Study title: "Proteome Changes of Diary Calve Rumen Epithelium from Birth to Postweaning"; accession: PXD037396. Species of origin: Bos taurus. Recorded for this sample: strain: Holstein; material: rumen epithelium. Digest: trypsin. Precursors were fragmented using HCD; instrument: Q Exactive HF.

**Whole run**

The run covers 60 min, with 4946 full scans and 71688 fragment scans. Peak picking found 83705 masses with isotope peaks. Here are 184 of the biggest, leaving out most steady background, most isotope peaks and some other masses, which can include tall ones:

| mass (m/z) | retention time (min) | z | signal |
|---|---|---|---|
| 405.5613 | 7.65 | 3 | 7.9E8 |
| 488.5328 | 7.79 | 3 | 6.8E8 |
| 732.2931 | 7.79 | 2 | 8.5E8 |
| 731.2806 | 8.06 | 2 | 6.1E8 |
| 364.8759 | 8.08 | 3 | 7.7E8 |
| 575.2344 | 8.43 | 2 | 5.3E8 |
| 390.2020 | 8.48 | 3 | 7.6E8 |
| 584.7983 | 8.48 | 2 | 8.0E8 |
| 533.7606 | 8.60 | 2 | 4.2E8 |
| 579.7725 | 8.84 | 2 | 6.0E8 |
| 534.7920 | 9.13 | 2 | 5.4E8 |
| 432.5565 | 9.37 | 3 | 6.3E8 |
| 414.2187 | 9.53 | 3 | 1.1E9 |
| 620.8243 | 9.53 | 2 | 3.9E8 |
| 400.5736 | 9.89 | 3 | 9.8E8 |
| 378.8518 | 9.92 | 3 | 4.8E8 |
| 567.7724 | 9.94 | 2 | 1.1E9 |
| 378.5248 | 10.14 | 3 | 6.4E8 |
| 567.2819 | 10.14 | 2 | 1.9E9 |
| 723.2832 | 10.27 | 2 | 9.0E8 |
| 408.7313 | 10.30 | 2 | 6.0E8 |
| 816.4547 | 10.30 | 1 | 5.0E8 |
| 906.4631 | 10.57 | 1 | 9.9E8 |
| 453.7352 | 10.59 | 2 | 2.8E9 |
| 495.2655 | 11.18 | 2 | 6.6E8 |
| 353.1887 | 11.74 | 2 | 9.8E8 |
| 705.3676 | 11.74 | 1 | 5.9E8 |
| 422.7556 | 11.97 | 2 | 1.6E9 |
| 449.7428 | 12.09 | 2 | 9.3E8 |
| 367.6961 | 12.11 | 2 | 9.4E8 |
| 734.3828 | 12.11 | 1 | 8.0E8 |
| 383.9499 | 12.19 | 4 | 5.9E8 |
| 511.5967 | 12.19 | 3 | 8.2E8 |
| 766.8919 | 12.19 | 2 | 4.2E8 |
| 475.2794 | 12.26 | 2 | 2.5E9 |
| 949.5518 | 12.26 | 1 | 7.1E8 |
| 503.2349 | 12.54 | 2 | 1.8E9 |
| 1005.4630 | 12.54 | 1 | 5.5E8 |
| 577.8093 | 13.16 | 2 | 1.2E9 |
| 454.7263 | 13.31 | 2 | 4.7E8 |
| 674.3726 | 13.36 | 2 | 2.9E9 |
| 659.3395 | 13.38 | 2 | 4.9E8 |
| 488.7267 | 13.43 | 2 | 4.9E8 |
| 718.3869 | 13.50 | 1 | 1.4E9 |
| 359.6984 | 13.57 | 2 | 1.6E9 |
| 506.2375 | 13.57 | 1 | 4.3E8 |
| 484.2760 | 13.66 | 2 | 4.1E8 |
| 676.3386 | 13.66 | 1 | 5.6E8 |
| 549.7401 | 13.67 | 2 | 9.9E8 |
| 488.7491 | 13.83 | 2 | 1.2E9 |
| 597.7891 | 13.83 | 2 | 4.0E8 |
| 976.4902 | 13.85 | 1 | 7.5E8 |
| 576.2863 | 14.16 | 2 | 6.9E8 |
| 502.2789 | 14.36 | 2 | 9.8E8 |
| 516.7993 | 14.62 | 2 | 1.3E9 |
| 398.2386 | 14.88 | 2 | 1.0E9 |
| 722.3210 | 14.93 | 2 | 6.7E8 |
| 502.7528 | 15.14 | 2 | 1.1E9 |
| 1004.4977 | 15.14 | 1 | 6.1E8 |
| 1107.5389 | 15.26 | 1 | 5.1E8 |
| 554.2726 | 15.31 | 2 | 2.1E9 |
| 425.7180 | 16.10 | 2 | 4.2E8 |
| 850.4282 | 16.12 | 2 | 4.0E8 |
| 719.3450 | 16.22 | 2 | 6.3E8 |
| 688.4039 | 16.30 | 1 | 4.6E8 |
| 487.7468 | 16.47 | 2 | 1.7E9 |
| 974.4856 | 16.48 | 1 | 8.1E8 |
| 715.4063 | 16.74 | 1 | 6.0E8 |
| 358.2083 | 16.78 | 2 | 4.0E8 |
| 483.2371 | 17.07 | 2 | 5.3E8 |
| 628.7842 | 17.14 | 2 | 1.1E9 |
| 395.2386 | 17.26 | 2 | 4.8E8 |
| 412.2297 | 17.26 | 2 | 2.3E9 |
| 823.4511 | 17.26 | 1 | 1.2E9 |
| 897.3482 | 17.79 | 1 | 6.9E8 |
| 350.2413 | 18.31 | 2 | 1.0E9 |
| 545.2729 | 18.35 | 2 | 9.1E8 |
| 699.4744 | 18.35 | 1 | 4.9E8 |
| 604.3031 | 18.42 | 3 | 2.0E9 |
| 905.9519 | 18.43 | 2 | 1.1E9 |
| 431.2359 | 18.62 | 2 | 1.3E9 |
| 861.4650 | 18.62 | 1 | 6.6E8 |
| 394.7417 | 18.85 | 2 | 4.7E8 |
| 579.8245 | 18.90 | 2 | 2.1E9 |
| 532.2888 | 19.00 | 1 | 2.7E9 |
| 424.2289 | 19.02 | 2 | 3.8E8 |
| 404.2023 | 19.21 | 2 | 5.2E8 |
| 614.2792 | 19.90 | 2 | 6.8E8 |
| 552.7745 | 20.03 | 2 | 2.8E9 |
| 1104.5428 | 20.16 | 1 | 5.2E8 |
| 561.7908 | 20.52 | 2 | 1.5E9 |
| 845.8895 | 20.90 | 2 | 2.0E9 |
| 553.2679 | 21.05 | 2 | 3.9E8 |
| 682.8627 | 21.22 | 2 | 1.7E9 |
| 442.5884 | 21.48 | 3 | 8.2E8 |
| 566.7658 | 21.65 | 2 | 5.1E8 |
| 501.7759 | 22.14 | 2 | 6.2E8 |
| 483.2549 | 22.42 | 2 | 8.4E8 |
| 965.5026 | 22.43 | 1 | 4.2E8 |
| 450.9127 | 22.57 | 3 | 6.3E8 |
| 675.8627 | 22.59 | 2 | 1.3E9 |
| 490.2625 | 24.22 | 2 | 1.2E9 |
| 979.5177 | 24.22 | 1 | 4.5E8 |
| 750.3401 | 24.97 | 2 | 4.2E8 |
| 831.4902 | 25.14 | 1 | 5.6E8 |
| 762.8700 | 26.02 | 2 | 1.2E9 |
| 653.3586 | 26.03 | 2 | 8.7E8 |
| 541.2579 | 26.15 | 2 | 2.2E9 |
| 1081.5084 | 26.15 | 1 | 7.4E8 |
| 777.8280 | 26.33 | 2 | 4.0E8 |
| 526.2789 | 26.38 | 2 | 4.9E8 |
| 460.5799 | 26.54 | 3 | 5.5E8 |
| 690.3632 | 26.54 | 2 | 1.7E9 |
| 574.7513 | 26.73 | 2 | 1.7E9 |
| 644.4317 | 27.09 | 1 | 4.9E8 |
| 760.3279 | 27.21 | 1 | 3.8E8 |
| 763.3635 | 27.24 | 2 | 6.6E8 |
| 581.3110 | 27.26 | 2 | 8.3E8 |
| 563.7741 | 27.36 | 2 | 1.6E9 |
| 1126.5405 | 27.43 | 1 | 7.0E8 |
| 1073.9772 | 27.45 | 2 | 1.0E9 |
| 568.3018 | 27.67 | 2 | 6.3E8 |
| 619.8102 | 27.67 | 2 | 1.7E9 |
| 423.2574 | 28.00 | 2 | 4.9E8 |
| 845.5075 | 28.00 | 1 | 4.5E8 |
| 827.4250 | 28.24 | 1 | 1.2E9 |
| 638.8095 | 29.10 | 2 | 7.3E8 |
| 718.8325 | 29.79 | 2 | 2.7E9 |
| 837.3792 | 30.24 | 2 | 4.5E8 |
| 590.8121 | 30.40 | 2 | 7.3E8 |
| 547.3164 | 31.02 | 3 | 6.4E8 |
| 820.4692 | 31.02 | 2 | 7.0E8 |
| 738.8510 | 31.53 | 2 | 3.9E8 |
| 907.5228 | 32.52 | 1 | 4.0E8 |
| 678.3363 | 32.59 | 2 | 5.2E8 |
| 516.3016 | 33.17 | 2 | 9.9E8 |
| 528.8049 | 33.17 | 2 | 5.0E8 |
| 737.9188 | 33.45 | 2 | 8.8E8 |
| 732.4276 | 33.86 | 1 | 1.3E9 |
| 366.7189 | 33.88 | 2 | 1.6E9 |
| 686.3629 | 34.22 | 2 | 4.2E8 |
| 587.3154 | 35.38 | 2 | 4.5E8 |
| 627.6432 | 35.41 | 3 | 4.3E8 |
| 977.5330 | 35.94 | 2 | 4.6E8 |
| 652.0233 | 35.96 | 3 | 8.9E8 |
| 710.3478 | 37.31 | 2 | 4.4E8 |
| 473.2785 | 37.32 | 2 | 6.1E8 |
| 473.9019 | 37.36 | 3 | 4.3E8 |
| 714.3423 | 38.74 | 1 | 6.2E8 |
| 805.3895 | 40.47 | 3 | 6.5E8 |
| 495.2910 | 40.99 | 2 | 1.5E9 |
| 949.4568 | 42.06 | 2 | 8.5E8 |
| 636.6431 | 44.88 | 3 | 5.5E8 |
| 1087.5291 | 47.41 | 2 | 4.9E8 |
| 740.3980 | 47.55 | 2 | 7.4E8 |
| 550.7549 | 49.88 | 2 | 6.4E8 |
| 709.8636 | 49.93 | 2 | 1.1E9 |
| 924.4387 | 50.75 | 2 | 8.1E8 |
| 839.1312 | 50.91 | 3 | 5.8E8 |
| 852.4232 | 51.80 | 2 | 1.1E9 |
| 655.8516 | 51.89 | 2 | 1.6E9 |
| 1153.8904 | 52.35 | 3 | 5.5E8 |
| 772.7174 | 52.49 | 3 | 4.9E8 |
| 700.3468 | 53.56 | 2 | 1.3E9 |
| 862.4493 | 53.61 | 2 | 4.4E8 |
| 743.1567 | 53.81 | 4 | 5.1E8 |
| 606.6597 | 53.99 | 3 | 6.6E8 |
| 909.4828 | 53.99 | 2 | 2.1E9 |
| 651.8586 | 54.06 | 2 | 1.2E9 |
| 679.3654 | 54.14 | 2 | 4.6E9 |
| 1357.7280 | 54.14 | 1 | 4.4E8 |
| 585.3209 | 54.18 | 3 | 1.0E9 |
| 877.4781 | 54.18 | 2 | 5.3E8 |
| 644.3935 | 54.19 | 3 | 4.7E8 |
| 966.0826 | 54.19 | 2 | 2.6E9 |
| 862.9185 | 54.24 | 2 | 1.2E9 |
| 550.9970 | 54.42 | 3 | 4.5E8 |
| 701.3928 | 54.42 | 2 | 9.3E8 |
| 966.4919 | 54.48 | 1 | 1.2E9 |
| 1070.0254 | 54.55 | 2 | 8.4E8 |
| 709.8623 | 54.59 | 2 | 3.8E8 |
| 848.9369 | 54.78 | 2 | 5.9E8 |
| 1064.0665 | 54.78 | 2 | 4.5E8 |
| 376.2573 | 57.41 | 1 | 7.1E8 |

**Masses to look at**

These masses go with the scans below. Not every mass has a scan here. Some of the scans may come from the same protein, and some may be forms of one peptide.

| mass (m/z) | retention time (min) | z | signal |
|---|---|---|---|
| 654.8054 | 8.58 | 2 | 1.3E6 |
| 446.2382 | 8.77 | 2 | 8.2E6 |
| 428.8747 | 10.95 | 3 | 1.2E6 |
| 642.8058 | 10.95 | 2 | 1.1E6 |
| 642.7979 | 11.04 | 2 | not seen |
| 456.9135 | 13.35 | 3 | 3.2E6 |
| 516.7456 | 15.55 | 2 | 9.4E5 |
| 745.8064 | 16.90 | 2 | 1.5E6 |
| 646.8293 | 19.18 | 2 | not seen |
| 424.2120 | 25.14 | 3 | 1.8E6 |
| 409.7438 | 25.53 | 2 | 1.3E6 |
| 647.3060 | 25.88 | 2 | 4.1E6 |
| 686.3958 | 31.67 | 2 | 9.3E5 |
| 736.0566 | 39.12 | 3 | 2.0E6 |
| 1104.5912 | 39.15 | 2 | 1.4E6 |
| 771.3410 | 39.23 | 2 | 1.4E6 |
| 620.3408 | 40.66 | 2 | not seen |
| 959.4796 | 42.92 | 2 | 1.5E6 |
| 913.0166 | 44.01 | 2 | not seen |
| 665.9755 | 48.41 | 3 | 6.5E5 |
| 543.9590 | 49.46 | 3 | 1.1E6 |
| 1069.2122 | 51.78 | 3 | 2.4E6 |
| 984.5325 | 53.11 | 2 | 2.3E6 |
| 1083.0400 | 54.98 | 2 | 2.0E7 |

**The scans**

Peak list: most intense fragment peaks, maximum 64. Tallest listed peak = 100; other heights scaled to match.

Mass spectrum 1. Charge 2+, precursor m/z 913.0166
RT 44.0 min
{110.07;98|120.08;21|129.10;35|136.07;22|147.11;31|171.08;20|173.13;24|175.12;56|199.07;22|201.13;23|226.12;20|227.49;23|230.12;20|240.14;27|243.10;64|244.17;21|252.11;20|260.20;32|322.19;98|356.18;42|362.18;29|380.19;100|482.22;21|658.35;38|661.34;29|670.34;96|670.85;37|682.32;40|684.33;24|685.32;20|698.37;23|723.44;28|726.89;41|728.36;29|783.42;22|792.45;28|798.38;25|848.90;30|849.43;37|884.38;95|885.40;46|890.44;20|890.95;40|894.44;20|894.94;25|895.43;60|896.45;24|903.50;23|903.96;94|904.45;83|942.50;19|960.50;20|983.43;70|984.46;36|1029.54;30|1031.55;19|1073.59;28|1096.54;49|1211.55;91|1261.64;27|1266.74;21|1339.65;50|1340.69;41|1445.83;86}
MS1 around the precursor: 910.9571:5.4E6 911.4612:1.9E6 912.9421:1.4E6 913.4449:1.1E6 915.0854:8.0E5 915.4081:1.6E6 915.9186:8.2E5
Best hit: ELHPLDLHAAQNIILK
Confidence in the match: 90%
Ions assigned: 110.07 -> imm H, 129.10 -> y1-18, 147.11 -> y1, 260.20 -> y2, 322.19 -> internal-LHA, 362.18 -> b3-18, 380.19 -> b3, 661.34 -> b12-18^2, 670.34 -> b12^2, 723.44 -> y13^2, 726.89 -> b13^2, 783.42 -> b14^2, 1339.65 -> b12, 1445.83 -> y13

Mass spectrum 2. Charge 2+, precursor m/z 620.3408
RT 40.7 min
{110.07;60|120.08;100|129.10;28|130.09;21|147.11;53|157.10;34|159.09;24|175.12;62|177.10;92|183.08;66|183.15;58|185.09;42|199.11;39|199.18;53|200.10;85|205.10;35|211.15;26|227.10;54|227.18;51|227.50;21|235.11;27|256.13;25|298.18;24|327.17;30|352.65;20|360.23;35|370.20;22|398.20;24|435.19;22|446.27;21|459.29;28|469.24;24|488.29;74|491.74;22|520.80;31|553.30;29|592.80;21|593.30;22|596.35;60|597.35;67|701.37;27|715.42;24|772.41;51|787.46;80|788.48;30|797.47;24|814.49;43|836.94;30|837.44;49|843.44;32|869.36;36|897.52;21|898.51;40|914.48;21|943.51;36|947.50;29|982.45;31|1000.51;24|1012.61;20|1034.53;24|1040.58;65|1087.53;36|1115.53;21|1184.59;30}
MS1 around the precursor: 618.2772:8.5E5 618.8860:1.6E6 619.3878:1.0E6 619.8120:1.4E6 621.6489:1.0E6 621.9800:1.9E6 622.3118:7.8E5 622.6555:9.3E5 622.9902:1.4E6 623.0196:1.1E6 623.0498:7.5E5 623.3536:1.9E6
Best hit: AQPEVNLPLMK
Confidence in the match: 99%
Ions assigned: 129.10 -> y1-18, 130.09 -> y1-17, 147.11 -> y1, 183.08 -> b2-17, 200.10 -> b2, 488.29 -> y4, 520.80 -> y9^2, 553.30 -> internal-PEVNL, 715.42 -> y6, 797.47 -> y7-17, 814.49 -> y7, 1040.58 -> y9
Probable co-eluting peptide: GFSC(cam)GSAIVGGVK [z=2] - 205.10 -> b2, 360.23 -> y4, 459.29 -> y5, 947.50 -> y10, 1034.53 -> y11

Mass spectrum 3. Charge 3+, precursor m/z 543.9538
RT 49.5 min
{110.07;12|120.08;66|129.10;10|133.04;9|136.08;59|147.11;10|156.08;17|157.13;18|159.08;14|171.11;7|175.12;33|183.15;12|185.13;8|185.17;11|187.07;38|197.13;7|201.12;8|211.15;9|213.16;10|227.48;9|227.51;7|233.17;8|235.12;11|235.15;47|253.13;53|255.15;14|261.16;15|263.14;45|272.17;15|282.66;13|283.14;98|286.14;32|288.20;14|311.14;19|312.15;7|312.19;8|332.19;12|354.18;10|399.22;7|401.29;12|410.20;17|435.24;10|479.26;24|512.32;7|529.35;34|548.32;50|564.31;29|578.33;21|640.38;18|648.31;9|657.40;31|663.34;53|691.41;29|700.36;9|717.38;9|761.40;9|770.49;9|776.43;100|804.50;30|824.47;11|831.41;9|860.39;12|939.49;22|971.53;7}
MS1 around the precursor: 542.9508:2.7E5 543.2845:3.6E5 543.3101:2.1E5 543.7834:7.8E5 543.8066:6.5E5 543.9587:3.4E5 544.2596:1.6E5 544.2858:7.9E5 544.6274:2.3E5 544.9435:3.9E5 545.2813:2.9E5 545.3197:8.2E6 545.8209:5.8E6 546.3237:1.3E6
Best hit: AKELEEC(cam)LQQLLR
Confidence in the match: 90%
Ions assigned: 133.04 -> imm C(cam), 175.12 -> y1, 288.20 -> y2, 401.29 -> y3, 512.32 -> y4-17, 529.35 -> y4, 640.38 -> y5-17, 657.40 -> y5, 700.36 -> b6, 770.49 -> y6, 860.39 -> b7
Probable co-eluting peptide: FYLDLYPR [z=2] - 272.17 -> y2, 311.14 -> b2, 435.24 -> y3, 548.32 -> y4, 663.34 -> y5, 776.43 -> y6, 939.49 -> y7

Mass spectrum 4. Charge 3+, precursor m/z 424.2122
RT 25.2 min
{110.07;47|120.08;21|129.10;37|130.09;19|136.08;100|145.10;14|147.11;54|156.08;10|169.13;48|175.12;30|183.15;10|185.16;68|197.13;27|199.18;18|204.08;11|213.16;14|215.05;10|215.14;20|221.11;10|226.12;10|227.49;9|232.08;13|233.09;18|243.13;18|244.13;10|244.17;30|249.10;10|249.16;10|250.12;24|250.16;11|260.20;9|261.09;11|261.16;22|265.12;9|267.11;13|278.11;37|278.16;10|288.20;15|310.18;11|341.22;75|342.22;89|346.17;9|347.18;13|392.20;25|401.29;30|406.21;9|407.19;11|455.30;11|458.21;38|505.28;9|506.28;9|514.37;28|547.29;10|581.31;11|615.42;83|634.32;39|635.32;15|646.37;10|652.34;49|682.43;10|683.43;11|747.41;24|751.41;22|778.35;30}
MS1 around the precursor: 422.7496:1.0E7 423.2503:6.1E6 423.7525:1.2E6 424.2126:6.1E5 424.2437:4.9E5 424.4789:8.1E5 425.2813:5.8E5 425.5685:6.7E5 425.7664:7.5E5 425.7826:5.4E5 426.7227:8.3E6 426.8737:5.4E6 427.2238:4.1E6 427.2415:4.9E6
Best hit: LLEHGWEQMK
Confidence in the match: 90%
Ions assigned: 110.07 -> imm H, 129.10 -> y1-18, 130.09 -> y1-17, 147.11 -> y1, 199.18 -> a2, 278.16 -> y2, 406.21 -> y3, 458.21 -> y7^2

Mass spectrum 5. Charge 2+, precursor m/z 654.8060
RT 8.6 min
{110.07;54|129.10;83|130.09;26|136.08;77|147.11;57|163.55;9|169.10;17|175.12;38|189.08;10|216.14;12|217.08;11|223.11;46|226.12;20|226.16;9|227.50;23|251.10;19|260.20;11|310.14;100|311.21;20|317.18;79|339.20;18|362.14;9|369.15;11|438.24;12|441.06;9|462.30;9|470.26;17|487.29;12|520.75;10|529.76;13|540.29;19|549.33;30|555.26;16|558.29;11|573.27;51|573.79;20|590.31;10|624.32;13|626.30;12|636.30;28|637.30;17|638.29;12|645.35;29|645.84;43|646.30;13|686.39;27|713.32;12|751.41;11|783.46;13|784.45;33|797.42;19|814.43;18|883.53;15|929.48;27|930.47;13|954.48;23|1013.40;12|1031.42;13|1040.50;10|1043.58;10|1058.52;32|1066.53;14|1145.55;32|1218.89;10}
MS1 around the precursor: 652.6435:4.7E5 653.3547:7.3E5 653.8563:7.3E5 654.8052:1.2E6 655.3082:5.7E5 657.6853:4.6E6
Best hit: YSEDQHSTTLK
Confidence in the match: 99%
Ions assigned: 110.07 -> imm H, 129.10 -> y1-18, 130.09 -> y1-17, 136.08 -> imm Y, 147.11 -> y1, 217.08 -> internal-SE, 223.11 -> a2, 251.10 -> b2, 260.20 -> y2, 362.14 -> b3-18, 462.30 -> y4, 520.75 -> y9-18^2, 529.76 -> y9^2, 549.33 -> y5, 573.27 -> y10^2, 646.30 -> p-17^2, 686.39 -> y6, 797.42 -> y7-17, 929.48 -> y8, 1031.42 -> b9-18, 1040.50 -> y9-18, 1058.52 -> y9, 1145.55 -> y10

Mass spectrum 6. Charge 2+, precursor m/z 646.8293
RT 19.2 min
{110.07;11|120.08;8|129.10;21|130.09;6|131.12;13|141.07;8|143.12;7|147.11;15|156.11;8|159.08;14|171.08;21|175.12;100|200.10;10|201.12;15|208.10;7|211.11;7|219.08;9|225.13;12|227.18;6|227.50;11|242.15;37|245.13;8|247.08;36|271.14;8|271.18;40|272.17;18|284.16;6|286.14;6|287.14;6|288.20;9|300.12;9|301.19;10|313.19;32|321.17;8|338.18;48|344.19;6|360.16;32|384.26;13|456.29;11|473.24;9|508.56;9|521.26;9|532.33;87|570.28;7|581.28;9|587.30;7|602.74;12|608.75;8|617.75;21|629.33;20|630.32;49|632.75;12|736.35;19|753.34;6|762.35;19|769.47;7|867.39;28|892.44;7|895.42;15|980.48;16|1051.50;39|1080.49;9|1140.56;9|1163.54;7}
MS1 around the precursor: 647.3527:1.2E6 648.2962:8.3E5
Best hit: IQAIMSQAESSK
Confidence in the match: 99%
Ions assigned: 129.10 -> y1-18, 130.09 -> y1-17, 147.11 -> y1, 225.13 -> b2-17, 242.15 -> b2, 287.14 -> internal-SQA, 313.19 -> b3, 321.17 -> y3, 360.16 -> y7-17^2, 521.26 -> y5, 581.28 -> y11-18^2, 736.35 -> y7, 867.39 -> y8, 980.48 -> y9, 1051.50 -> y10

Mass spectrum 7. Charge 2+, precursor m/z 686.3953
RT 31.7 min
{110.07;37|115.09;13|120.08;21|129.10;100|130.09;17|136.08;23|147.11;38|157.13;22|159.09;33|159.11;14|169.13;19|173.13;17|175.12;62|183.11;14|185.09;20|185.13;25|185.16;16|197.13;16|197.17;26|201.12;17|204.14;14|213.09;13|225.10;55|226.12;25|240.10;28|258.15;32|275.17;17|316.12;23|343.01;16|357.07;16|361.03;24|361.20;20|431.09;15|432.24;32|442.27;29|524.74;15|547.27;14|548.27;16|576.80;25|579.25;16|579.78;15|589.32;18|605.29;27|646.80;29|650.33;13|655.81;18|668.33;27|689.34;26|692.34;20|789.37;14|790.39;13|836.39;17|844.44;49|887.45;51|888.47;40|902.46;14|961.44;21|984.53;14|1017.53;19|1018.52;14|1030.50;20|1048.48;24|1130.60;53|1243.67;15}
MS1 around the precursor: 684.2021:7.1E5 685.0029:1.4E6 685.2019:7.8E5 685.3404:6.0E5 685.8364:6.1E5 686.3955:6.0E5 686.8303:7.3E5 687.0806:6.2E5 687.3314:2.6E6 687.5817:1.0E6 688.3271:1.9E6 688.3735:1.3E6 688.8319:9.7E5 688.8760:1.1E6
Best hit: KILEDAISNLQK
Confidence in the match: 99%
Ions assigned: 129.10 -> y1-18, 130.09 -> y1-17, 147.11 -> y1, 258.15 -> y2-17, 275.17 -> y2, 589.32 -> y5, 888.47 -> y8, 984.53 -> b9, 1017.53 -> y9, 1130.60 -> y10, 1243.67 -> y11

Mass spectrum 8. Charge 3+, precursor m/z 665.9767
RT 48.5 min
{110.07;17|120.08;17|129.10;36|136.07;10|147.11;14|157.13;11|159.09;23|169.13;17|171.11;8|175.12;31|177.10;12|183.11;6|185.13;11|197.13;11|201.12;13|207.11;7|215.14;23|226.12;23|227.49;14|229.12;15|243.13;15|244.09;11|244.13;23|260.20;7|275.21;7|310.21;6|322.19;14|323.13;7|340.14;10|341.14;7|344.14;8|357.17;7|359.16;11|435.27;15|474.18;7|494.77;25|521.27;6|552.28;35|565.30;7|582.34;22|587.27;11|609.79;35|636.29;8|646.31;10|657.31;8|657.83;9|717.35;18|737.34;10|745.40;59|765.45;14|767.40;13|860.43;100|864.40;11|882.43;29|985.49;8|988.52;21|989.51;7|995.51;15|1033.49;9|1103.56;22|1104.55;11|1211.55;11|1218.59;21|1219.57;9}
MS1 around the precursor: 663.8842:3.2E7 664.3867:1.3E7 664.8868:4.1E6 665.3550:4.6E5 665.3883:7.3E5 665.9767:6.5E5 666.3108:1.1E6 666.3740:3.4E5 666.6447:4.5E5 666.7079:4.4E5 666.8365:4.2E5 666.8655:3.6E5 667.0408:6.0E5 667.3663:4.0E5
Best hit: IEWENLSNC(cam)LTDMDKK
Confidence in the match: 90%
Ions assigned: 129.10 -> y1-18, 147.11 -> y1, 159.09 -> imm W, 215.14 -> a2, 243.13 -> b2, 275.21 -> y2, 521.27 -> y4, 636.29 -> y5, 737.34 -> y6, 1211.55 -> y10

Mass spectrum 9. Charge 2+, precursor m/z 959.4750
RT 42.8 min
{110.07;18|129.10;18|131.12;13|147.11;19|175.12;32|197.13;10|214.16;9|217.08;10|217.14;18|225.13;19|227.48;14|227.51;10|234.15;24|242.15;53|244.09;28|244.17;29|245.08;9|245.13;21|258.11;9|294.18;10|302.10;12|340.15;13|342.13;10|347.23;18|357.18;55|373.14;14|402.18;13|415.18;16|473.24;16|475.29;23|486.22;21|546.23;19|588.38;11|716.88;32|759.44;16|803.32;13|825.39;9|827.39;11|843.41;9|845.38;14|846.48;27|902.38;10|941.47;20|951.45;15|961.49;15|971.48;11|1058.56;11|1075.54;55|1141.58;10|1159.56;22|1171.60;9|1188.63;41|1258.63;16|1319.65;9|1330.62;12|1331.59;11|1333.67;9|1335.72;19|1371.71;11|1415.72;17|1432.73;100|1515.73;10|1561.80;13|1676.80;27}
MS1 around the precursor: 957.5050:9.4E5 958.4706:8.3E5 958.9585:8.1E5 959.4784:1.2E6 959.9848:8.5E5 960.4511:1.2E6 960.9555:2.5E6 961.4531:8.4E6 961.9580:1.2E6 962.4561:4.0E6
Best hit: LQDEPFLDNSGNIQLSK
Confidence in the match: 98%
Ions assigned: 129.10 -> y1-18, 147.11 -> y1, 214.16 -> a2, 217.08 -> internal-DE-28, 217.14 -> internal-PF-28, 225.13 -> b2-17, 234.15 -> y2, 242.15 -> b2, 244.09 -> internal-QD, 245.08 -> internal-DE, 245.13 -> internal-PF, 340.15 -> b3-17, 347.23 -> y3, 357.18 -> b3, 373.14 -> internal-QDE, 473.24 -> internal-PFLD, 475.29 -> y4, 486.22 -> b4, 588.38 -> y5, 716.88 -> y13^2, 759.44 -> y7, 843.41 -> b7, 846.48 -> y8, 1075.54 -> y10, 1171.60 -> y11-17, 1188.63 -> y11, 1415.72 -> y13-17, 1432.73 -> y13, 1561.80 -> y14, 1676.80 -> y15
Probable co-eluting peptide: IEGDMIVC(cam)AAYAHELPK [z=2] - 244.17 -> y2, 415.18 -> b4, 546.23 -> b5, 1159.56 -> y10, 1258.63 -> y11, 1371.71 -> y12

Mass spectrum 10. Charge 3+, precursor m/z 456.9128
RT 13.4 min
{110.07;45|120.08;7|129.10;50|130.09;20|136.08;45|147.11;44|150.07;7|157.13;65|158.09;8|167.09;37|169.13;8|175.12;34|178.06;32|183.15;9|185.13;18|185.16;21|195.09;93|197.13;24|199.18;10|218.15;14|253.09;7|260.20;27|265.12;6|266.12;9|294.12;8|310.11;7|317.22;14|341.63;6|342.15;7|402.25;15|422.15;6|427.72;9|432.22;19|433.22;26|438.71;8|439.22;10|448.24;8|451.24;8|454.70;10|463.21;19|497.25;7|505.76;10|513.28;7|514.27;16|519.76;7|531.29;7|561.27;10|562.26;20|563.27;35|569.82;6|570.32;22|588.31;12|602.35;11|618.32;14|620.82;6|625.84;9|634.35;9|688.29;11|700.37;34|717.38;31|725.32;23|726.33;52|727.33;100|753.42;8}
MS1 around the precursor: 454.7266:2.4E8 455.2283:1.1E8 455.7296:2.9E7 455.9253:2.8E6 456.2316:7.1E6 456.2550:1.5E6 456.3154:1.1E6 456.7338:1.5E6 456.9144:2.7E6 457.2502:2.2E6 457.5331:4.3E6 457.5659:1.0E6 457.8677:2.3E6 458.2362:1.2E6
Best hit: KC(cam)EVVHDGILAK
Confidence in the match: 90%
Ions assigned: 110.07 -> imm H, 129.10 -> y1-18, 130.09 -> y1-17, 147.11 -> y1, 218.15 -> y2, 451.24 -> p-17^3, 454.70 -> b8-17^2, 463.21 -> b8^2, 519.76 -> b9^2, 620.82 -> y11^2, 753.42 -> y7

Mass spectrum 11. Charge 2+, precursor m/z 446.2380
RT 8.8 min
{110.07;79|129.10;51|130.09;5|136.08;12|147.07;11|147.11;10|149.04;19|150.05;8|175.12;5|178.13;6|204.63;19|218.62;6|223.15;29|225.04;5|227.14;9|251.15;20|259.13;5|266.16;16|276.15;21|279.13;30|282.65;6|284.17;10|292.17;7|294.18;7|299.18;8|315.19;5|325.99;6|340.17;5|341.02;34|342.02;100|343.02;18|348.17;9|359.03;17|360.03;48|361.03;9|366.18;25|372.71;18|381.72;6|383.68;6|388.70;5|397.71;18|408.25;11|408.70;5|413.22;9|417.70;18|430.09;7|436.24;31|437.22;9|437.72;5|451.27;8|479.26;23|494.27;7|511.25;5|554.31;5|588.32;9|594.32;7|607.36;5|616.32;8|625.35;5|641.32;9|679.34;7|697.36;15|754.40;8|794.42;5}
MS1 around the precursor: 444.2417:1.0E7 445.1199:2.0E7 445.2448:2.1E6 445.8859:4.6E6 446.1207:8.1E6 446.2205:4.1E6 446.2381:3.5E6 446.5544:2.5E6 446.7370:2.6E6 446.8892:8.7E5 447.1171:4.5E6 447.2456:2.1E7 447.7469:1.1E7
Best hit: HLDEHLK
Confidence in the match: 85%
Competing matches: none of these - 15%
Ions assigned: 110.07 -> imm H, 129.10 -> y1-18, 130.09 -> y1-17, 147.11 -> y1, 223.15 -> a2, 251.15 -> b2, 348.17 -> b3-18, 366.18 -> b3, 641.32 -> y5, 754.40 -> y6

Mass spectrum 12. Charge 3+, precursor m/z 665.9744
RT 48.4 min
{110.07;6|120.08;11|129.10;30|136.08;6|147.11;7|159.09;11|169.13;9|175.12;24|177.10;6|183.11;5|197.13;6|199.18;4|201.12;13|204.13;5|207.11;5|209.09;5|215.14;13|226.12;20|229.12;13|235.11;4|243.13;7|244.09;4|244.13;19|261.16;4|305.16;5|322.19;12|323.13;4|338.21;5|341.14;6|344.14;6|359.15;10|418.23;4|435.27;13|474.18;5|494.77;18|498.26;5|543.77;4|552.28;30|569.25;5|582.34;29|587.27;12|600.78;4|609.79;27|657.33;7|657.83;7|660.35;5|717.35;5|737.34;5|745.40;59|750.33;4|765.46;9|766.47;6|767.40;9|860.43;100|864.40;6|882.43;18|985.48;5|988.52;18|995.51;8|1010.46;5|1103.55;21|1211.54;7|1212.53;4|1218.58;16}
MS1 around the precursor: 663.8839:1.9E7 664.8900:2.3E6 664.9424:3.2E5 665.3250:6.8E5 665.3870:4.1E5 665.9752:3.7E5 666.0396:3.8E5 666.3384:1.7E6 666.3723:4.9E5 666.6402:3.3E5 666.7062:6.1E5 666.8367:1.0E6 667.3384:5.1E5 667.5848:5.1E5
The same precursor as scan 8 and at about the same time. The peaks in common include that scan's b2, y1, y6 and y10.
Best hit: IEWENLSNC(cam)LTDMDKK
Confidence in the match: 90%
Ions assigned: 129.10 -> y1-18, 147.11 -> y1, 159.09 -> imm W, 215.14 -> a2, 243.13 -> b2, 737.34 -> y6, 1010.46 -> y8, 1211.54 -> y10

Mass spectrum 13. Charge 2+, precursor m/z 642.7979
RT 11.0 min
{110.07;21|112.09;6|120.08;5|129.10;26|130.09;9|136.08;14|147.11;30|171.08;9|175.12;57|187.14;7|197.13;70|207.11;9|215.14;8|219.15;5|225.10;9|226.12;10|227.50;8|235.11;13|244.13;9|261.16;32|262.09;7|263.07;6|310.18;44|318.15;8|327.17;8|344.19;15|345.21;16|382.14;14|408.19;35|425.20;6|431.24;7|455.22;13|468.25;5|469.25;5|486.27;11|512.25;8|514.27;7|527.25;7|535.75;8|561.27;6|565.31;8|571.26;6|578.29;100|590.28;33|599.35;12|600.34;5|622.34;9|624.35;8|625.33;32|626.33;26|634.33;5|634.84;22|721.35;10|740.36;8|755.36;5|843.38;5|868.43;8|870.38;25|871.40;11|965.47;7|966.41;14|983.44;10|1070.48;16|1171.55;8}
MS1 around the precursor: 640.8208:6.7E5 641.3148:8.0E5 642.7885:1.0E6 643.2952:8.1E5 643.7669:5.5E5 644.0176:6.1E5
Best hit: ITSDFSSDKER
Confidence in the match: 90%
Ions assigned: 112.09 -> imm R-17, 120.08 -> imm F, 175.12 -> y1, 187.14 -> a2, 197.13 -> b2-18, 215.14 -> b2, 535.75 -> y9^2, 721.35 -> y6, 868.43 -> y7, 966.41 -> y8-17, 983.44 -> y8, 1070.48 -> y9

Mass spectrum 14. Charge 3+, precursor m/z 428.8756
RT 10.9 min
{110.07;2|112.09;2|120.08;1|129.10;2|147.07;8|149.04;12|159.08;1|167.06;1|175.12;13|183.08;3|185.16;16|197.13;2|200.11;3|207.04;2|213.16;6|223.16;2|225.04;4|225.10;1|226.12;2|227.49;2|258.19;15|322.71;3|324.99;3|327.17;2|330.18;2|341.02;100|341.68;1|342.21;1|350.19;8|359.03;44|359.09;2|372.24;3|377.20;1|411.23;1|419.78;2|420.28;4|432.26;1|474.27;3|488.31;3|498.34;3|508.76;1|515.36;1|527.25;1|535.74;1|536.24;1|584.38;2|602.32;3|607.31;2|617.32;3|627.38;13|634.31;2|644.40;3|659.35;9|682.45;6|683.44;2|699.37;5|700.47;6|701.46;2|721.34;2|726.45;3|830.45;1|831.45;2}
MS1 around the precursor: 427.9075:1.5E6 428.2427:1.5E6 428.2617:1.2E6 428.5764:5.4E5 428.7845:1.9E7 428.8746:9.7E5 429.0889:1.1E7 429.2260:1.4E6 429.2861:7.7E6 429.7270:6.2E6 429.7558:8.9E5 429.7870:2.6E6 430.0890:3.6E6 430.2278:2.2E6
The same neutral mass as scan 13, in a different charge state and at about the same time. The peaks in common include that scan's y1, y6 and y9^2.
Best hit: ITSDFSSDKER
Confidence in the match: 90%
Ions assigned: 112.09 -> imm R-17, 120.08 -> imm F, 175.12 -> y1, 197.13 -> b2-18, 432.26 -> y3, 535.74 -> y9^2, 536.24 -> y9^2 iso1, 634.31 -> y5, 721.34 -> y6

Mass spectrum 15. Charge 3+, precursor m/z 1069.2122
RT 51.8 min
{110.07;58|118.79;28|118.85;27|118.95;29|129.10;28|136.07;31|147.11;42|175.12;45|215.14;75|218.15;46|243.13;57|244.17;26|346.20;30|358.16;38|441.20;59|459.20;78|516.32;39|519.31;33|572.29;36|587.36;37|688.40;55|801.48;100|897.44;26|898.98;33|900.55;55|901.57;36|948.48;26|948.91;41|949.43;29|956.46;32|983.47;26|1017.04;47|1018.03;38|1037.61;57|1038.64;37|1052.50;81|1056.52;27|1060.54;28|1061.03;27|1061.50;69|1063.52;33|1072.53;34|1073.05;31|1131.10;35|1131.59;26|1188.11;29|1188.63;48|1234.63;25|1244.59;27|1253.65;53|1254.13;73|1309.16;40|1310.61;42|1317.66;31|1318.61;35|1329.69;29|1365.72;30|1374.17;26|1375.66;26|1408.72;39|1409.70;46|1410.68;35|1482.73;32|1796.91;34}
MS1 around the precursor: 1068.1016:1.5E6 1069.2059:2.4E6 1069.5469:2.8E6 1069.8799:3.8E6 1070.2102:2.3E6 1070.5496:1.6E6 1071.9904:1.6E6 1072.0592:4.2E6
Best hit: IEDTLQMDVQHVSSQESLQHVLTAGLQAK
Confidence in the match: 99%
Ions assigned: 110.07 -> imm H, 129.10 -> y1-18, 147.11 -> y1, 215.14 -> a2, 218.15 -> y2, 243.13 -> b2, 346.20 -> y3, 358.16 -> b3, 441.20 -> b4-18, 459.20 -> b4, 516.32 -> y5, 519.31 -> y10^2, 572.29 -> b5, 587.36 -> y6, 688.40 -> y7, 801.48 -> y8, 898.98 -> y17^2, 900.55 -> y9, 1017.04 -> y19^2, 1037.61 -> y10, 1063.52 -> p-17^3, 1188.11 -> y22^2, 1253.65 -> y23^2, 1309.16 -> y24-17^2, 1310.61 -> b11, 1317.66 -> y24^2, 1365.72 -> y25-17^2, 1374.17 -> b25^2, 1409.70 -> b12

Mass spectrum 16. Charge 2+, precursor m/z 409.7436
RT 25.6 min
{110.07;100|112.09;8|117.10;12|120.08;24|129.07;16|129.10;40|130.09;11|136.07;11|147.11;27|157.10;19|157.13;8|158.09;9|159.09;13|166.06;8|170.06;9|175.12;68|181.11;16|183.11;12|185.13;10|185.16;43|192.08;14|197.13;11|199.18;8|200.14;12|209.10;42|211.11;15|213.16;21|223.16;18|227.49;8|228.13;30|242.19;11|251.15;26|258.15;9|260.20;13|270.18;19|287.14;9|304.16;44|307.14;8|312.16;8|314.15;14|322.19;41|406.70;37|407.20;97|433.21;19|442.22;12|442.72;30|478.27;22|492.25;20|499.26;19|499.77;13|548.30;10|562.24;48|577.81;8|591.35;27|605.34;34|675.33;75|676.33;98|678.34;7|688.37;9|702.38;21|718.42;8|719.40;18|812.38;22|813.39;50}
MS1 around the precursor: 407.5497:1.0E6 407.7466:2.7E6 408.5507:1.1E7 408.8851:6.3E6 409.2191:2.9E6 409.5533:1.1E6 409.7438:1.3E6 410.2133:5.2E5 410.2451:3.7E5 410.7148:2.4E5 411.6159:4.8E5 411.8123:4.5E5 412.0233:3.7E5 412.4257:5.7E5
Best hit: VQISMIK
Confidence in the match: 90%
Ions assigned: 129.10 -> y1-18, 130.09 -> y1-17, 147.11 -> y1, 200.14 -> a2, 211.11 -> b2-17, 228.13 -> b2, 242.19 -> y2-18, 260.20 -> y2, 478.27 -> y4, 591.35 -> y5, 702.38 -> y6-17, 719.40 -> y6

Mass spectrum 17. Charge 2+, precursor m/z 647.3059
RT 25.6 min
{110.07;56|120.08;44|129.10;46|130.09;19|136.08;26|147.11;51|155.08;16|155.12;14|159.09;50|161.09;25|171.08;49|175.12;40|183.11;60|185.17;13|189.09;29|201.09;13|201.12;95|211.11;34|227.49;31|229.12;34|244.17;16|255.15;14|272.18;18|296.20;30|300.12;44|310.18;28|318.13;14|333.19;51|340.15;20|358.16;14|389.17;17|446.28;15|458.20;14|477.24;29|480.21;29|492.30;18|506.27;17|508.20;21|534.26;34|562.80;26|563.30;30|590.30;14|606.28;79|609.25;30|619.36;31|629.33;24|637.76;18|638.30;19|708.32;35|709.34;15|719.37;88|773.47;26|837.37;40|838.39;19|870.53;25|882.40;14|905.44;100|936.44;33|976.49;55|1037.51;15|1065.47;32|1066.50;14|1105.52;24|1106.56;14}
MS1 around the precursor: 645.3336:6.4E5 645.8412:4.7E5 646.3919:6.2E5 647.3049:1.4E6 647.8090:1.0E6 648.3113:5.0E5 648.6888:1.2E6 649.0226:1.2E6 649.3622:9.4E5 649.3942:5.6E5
Best hit: STEAWIENTSR
Confidence in the match: 99%
Ions assigned: 159.09 -> imm W, 161.09 -> a2, 171.08 -> b2-18, 175.12 -> y1, 189.09 -> b2, 300.12 -> b3-18, 318.13 -> b3, 389.17 -> b4, 477.24 -> y4, 606.28 -> y5, 638.30 -> p-18^2, 719.37 -> y6, 905.44 -> y7, 976.49 -> y8, 1105.52 -> y9

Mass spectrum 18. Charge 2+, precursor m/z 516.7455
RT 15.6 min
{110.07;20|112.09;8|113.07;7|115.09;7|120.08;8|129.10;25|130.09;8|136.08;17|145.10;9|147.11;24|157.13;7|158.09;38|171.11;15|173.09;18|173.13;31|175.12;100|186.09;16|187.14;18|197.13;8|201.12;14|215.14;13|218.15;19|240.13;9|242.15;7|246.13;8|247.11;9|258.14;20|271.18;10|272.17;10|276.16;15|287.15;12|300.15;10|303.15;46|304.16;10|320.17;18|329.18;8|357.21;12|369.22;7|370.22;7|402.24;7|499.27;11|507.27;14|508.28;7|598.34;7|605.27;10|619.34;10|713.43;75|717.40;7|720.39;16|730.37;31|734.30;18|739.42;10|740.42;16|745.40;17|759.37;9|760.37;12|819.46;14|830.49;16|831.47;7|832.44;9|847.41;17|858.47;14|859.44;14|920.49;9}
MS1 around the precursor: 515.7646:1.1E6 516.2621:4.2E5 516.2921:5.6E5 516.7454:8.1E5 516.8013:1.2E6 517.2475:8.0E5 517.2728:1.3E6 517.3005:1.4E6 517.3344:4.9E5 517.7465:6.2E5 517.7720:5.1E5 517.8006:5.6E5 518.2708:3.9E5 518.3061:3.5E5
Best hit: NALEDVDEK
Confidence in the match: 98%
Ions assigned: 129.10 -> y1-18, 130.09 -> y1-17, 147.11 -> y1, 158.09 -> a2, 186.09 -> b2, 258.14 -> y2-18, 271.18 -> a3, 276.16 -> y2, 303.15 -> y5^2, 847.41 -> y7

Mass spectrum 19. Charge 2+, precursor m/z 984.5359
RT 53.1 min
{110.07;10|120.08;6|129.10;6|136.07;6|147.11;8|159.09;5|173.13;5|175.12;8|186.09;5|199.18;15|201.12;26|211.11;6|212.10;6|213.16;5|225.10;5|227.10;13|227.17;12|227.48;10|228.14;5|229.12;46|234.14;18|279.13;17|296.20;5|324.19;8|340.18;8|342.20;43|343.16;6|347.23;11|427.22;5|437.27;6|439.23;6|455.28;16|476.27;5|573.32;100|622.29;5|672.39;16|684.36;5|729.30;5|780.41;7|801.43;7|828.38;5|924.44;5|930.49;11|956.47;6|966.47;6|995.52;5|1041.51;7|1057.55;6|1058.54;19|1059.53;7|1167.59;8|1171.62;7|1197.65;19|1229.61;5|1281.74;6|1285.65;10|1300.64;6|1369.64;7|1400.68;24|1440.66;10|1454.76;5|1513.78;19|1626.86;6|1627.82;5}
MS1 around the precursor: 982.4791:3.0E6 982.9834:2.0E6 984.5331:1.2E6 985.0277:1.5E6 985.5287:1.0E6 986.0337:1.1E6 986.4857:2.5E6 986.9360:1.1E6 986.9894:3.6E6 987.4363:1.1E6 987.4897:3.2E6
Best hit: EVIILDNLQEEVPEISK
Confidence in the match: 99%
Ions assigned: 129.10 -> y1-18, 147.11 -> y1, 199.18 -> internal-II-28, 201.12 -> a2, 211.11 -> b2-18, 213.16 -> internal-VI, 227.10 -> internal-PE, 227.17 -> internal-II, 228.14 -> internal-NL, 229.12 -> b2, 234.14 -> y2, 324.19 -> b3-18, 342.20 -> b3, 343.16 -> internal-LDN, 347.23 -> y3, 427.22 -> internal-PEIS, 437.27 -> b4-18, 455.28 -> b4, 476.27 -> y4, 573.32 -> y5, 672.39 -> y6, 780.41 -> b7-17, 801.43 -> y7, 930.49 -> y8, 1041.51 -> y9-17, 1058.54 -> y9, 1171.62 -> y10, 1285.65 -> y11, 1400.68 -> y12, 1513.78 -> y13, 1626.86 -> y14

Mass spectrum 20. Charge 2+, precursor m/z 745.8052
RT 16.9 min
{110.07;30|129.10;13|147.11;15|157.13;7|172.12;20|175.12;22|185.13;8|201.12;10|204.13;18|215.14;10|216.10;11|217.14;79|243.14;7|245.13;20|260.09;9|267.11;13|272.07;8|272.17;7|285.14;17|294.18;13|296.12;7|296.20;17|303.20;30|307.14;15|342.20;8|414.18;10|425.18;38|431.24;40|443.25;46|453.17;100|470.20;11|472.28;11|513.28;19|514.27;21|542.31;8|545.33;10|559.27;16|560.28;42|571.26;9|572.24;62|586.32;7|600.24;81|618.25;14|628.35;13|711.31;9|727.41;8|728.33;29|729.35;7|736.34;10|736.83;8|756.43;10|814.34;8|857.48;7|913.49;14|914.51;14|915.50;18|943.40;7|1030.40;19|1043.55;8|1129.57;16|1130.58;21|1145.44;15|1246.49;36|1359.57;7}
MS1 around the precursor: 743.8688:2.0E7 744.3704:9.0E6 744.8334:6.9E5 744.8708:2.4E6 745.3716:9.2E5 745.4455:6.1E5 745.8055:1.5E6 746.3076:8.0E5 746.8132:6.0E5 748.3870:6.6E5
Best hit: MLTDSENETYC(cam)K
Confidence in the match: 99%
Ions assigned: 129.10 -> y1-18, 147.11 -> y1, 217.14 -> a2, 245.13 -> b2, 307.14 -> y2, 470.20 -> y3, 571.26 -> y4, 814.34 -> y6, 1030.40 -> y8, 1145.44 -> y9, 1246.49 -> y10, 1359.57 -> y11

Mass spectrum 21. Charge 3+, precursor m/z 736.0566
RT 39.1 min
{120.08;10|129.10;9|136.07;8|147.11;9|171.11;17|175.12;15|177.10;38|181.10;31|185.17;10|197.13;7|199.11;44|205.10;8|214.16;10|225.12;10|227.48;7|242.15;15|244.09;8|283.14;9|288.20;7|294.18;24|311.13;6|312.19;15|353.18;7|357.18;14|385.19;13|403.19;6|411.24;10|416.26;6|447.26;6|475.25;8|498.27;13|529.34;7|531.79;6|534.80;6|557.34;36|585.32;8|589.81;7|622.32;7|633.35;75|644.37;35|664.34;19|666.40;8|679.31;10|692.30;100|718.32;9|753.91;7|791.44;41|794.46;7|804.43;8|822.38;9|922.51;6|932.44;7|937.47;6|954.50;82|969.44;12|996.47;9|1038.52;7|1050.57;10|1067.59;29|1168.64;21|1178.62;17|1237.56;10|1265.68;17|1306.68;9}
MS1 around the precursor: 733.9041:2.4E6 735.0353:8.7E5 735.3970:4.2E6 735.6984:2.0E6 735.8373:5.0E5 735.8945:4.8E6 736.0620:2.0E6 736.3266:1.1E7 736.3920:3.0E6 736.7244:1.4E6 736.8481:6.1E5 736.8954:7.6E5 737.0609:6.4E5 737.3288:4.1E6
Best hit: IQDLETSLQQQQQHLQLR
Confidence in the match: 99%
Ions assigned: 175.12 -> y1, 214.16 -> a2, 225.12 -> b2-17, 242.15 -> b2, 288.20 -> y2, 357.18 -> b3, 416.26 -> y3, 529.34 -> y4, 589.81 -> y9^2, 666.40 -> y5, 753.91 -> y12^2, 794.46 -> y6, 804.43 -> y13^2, 922.51 -> y7, 1038.52 -> y17-17^2, 1050.57 -> y8, 1178.62 -> y9, 1306.68 -> y10

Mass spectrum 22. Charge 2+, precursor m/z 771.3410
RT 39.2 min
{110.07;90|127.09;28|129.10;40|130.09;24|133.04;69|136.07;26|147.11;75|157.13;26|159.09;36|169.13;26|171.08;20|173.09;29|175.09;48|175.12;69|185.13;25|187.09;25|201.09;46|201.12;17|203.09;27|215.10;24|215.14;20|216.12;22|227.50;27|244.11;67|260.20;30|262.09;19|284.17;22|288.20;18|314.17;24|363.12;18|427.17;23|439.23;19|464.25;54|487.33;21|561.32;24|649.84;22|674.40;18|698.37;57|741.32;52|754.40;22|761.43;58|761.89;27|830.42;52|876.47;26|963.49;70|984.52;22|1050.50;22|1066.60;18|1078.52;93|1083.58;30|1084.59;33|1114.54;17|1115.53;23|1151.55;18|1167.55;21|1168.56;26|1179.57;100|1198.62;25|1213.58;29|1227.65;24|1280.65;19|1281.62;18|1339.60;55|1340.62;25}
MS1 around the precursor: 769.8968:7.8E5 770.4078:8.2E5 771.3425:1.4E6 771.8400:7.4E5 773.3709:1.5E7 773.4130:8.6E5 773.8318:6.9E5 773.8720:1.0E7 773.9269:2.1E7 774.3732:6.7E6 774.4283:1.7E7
Best hit: AMC(cam)TDSDSLC(cam)LLR
Confidence in the match: 99%
Ions assigned: 133.04 -> imm C(cam), 175.09 -> a2, 175.12 -> y1, 203.09 -> b2, 288.20 -> y2, 363.12 -> b3, 561.32 -> y4, 674.40 -> y5, 761.43 -> y6, 876.47 -> y7, 963.49 -> y8, 1078.52 -> y9, 1179.57 -> y10, 1339.60 -> y11

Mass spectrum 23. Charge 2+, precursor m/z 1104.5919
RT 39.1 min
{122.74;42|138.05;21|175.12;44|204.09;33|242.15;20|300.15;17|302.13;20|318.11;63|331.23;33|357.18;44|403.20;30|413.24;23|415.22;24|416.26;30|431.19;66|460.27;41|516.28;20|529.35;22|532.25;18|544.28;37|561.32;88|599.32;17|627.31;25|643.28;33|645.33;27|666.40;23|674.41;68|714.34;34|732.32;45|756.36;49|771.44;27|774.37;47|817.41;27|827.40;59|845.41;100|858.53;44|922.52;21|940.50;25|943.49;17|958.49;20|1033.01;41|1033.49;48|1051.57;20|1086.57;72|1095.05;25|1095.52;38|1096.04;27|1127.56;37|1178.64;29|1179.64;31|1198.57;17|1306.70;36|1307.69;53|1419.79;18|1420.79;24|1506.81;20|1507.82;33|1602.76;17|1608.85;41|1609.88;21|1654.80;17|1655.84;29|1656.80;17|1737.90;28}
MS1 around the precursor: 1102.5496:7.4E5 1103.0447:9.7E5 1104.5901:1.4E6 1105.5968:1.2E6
Best hit: IQDLETSLQQQ(deam)QQHLQLR via the M+1 peak
Confidence in the match: 60%
Competing matches: IQDLETSLQQQQQHLQLR via the M+2 peak - 20%; IQDLETSLQ(deam)QQQQHLQLR via the M+1 peak - 5%; none of these - 15%
The extra dalton could be deamidation or an isotope peak.
Ions assigned for the leading candidate: 175.12 -> y1, 242.15 -> b2, 357.18 -> b3, 416.26 -> y3, 529.35 -> y4, 666.40 -> y5, 922.52 -> y7, 1051.57 -> y8, 1095.05 -> p-18^2, 1179.64 -> y9, 1307.69 -> y10, 1420.79 -> y11, 1507.82 -> y12, 1608.85 -> y13, 1737.90 -> y14

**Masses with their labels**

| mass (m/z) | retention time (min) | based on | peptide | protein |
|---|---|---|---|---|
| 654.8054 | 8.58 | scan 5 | YSEDQHSTTLK | SYNE2 |
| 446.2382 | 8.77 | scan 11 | HLDEHLK | SYNE2 |
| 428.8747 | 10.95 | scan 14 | ITSDFSSDKER | SYNE2 |
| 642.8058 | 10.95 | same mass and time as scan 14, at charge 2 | ITSDFSSDKER | SYNE2 |
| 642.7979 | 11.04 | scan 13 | ITSDFSSDKER | SYNE2 |
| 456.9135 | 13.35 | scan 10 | KC(cam)EVVHDGILAK | SYNE2 |
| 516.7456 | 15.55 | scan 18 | NALEDVDEK | SYNE2 |
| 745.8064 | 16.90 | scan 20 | MLTDSENETYC(cam)K | SYNE2 |
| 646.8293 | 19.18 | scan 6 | IQAIMSQAESSK | SYNE2 |
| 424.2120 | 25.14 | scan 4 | LLEHGWEQMK | SYNE2 |
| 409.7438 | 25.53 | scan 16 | VQISMIK | SYNE2 |
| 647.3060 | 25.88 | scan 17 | STEAWIENTSR | SYNE2 |
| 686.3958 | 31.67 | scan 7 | KILEDAISNLQK | SYNE2 |
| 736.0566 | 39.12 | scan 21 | IQDLETSLQQQQQHLQLR | SYNE2 |
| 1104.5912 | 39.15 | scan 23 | IQDLETSLQQQ(deam)QQHLQLR via the M+1 peak (uncertain) | SYNE2 |
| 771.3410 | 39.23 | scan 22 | AMC(cam)TDSDSLC(cam)LLR | SYNE2 |
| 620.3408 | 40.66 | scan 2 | AQPEVNLPLMK | SYNE2 |
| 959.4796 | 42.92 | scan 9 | LQDEPFLDNSGNIQLSK | SYNE2 |
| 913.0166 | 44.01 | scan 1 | ELHPLDLHAAQNIILK | SYNE2 |
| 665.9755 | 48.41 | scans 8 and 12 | IEWENLSNC(cam)LTDMDKK | SYNE2 |
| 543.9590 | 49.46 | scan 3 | AKELEEC(cam)LQQLLR | SYNE2 |
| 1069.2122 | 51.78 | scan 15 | IEDTLQMDVQHVSSQESLQHVLTAGLQAK | SYNE2 |
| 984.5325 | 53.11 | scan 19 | EVIILDNLQEEVPEISK | SYNE2 |
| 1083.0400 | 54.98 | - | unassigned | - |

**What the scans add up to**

- Scans 1, 2, 3, 4, 5, 6, 7, 8, 9, 10, 11, 12, 13, 14, 15, 16, 17, 18, 19, 20, 21, 22 and 23: 20 peptides of Nesprin-2 (SYNE2, F1MF78). These scans cover residues 316-327, 665-692, 791-819, 827-833, 1144-1154, 1295-1310, 1383-1389, 1941-1953, 2103-2114, 2585-2600, 2608-2617, 2641-2658, 2706-2717, 2773-2784, 3436-3448, 3488-3504, 3673-3681, 3803-3813 and 4344-4354 of its 6920 residues.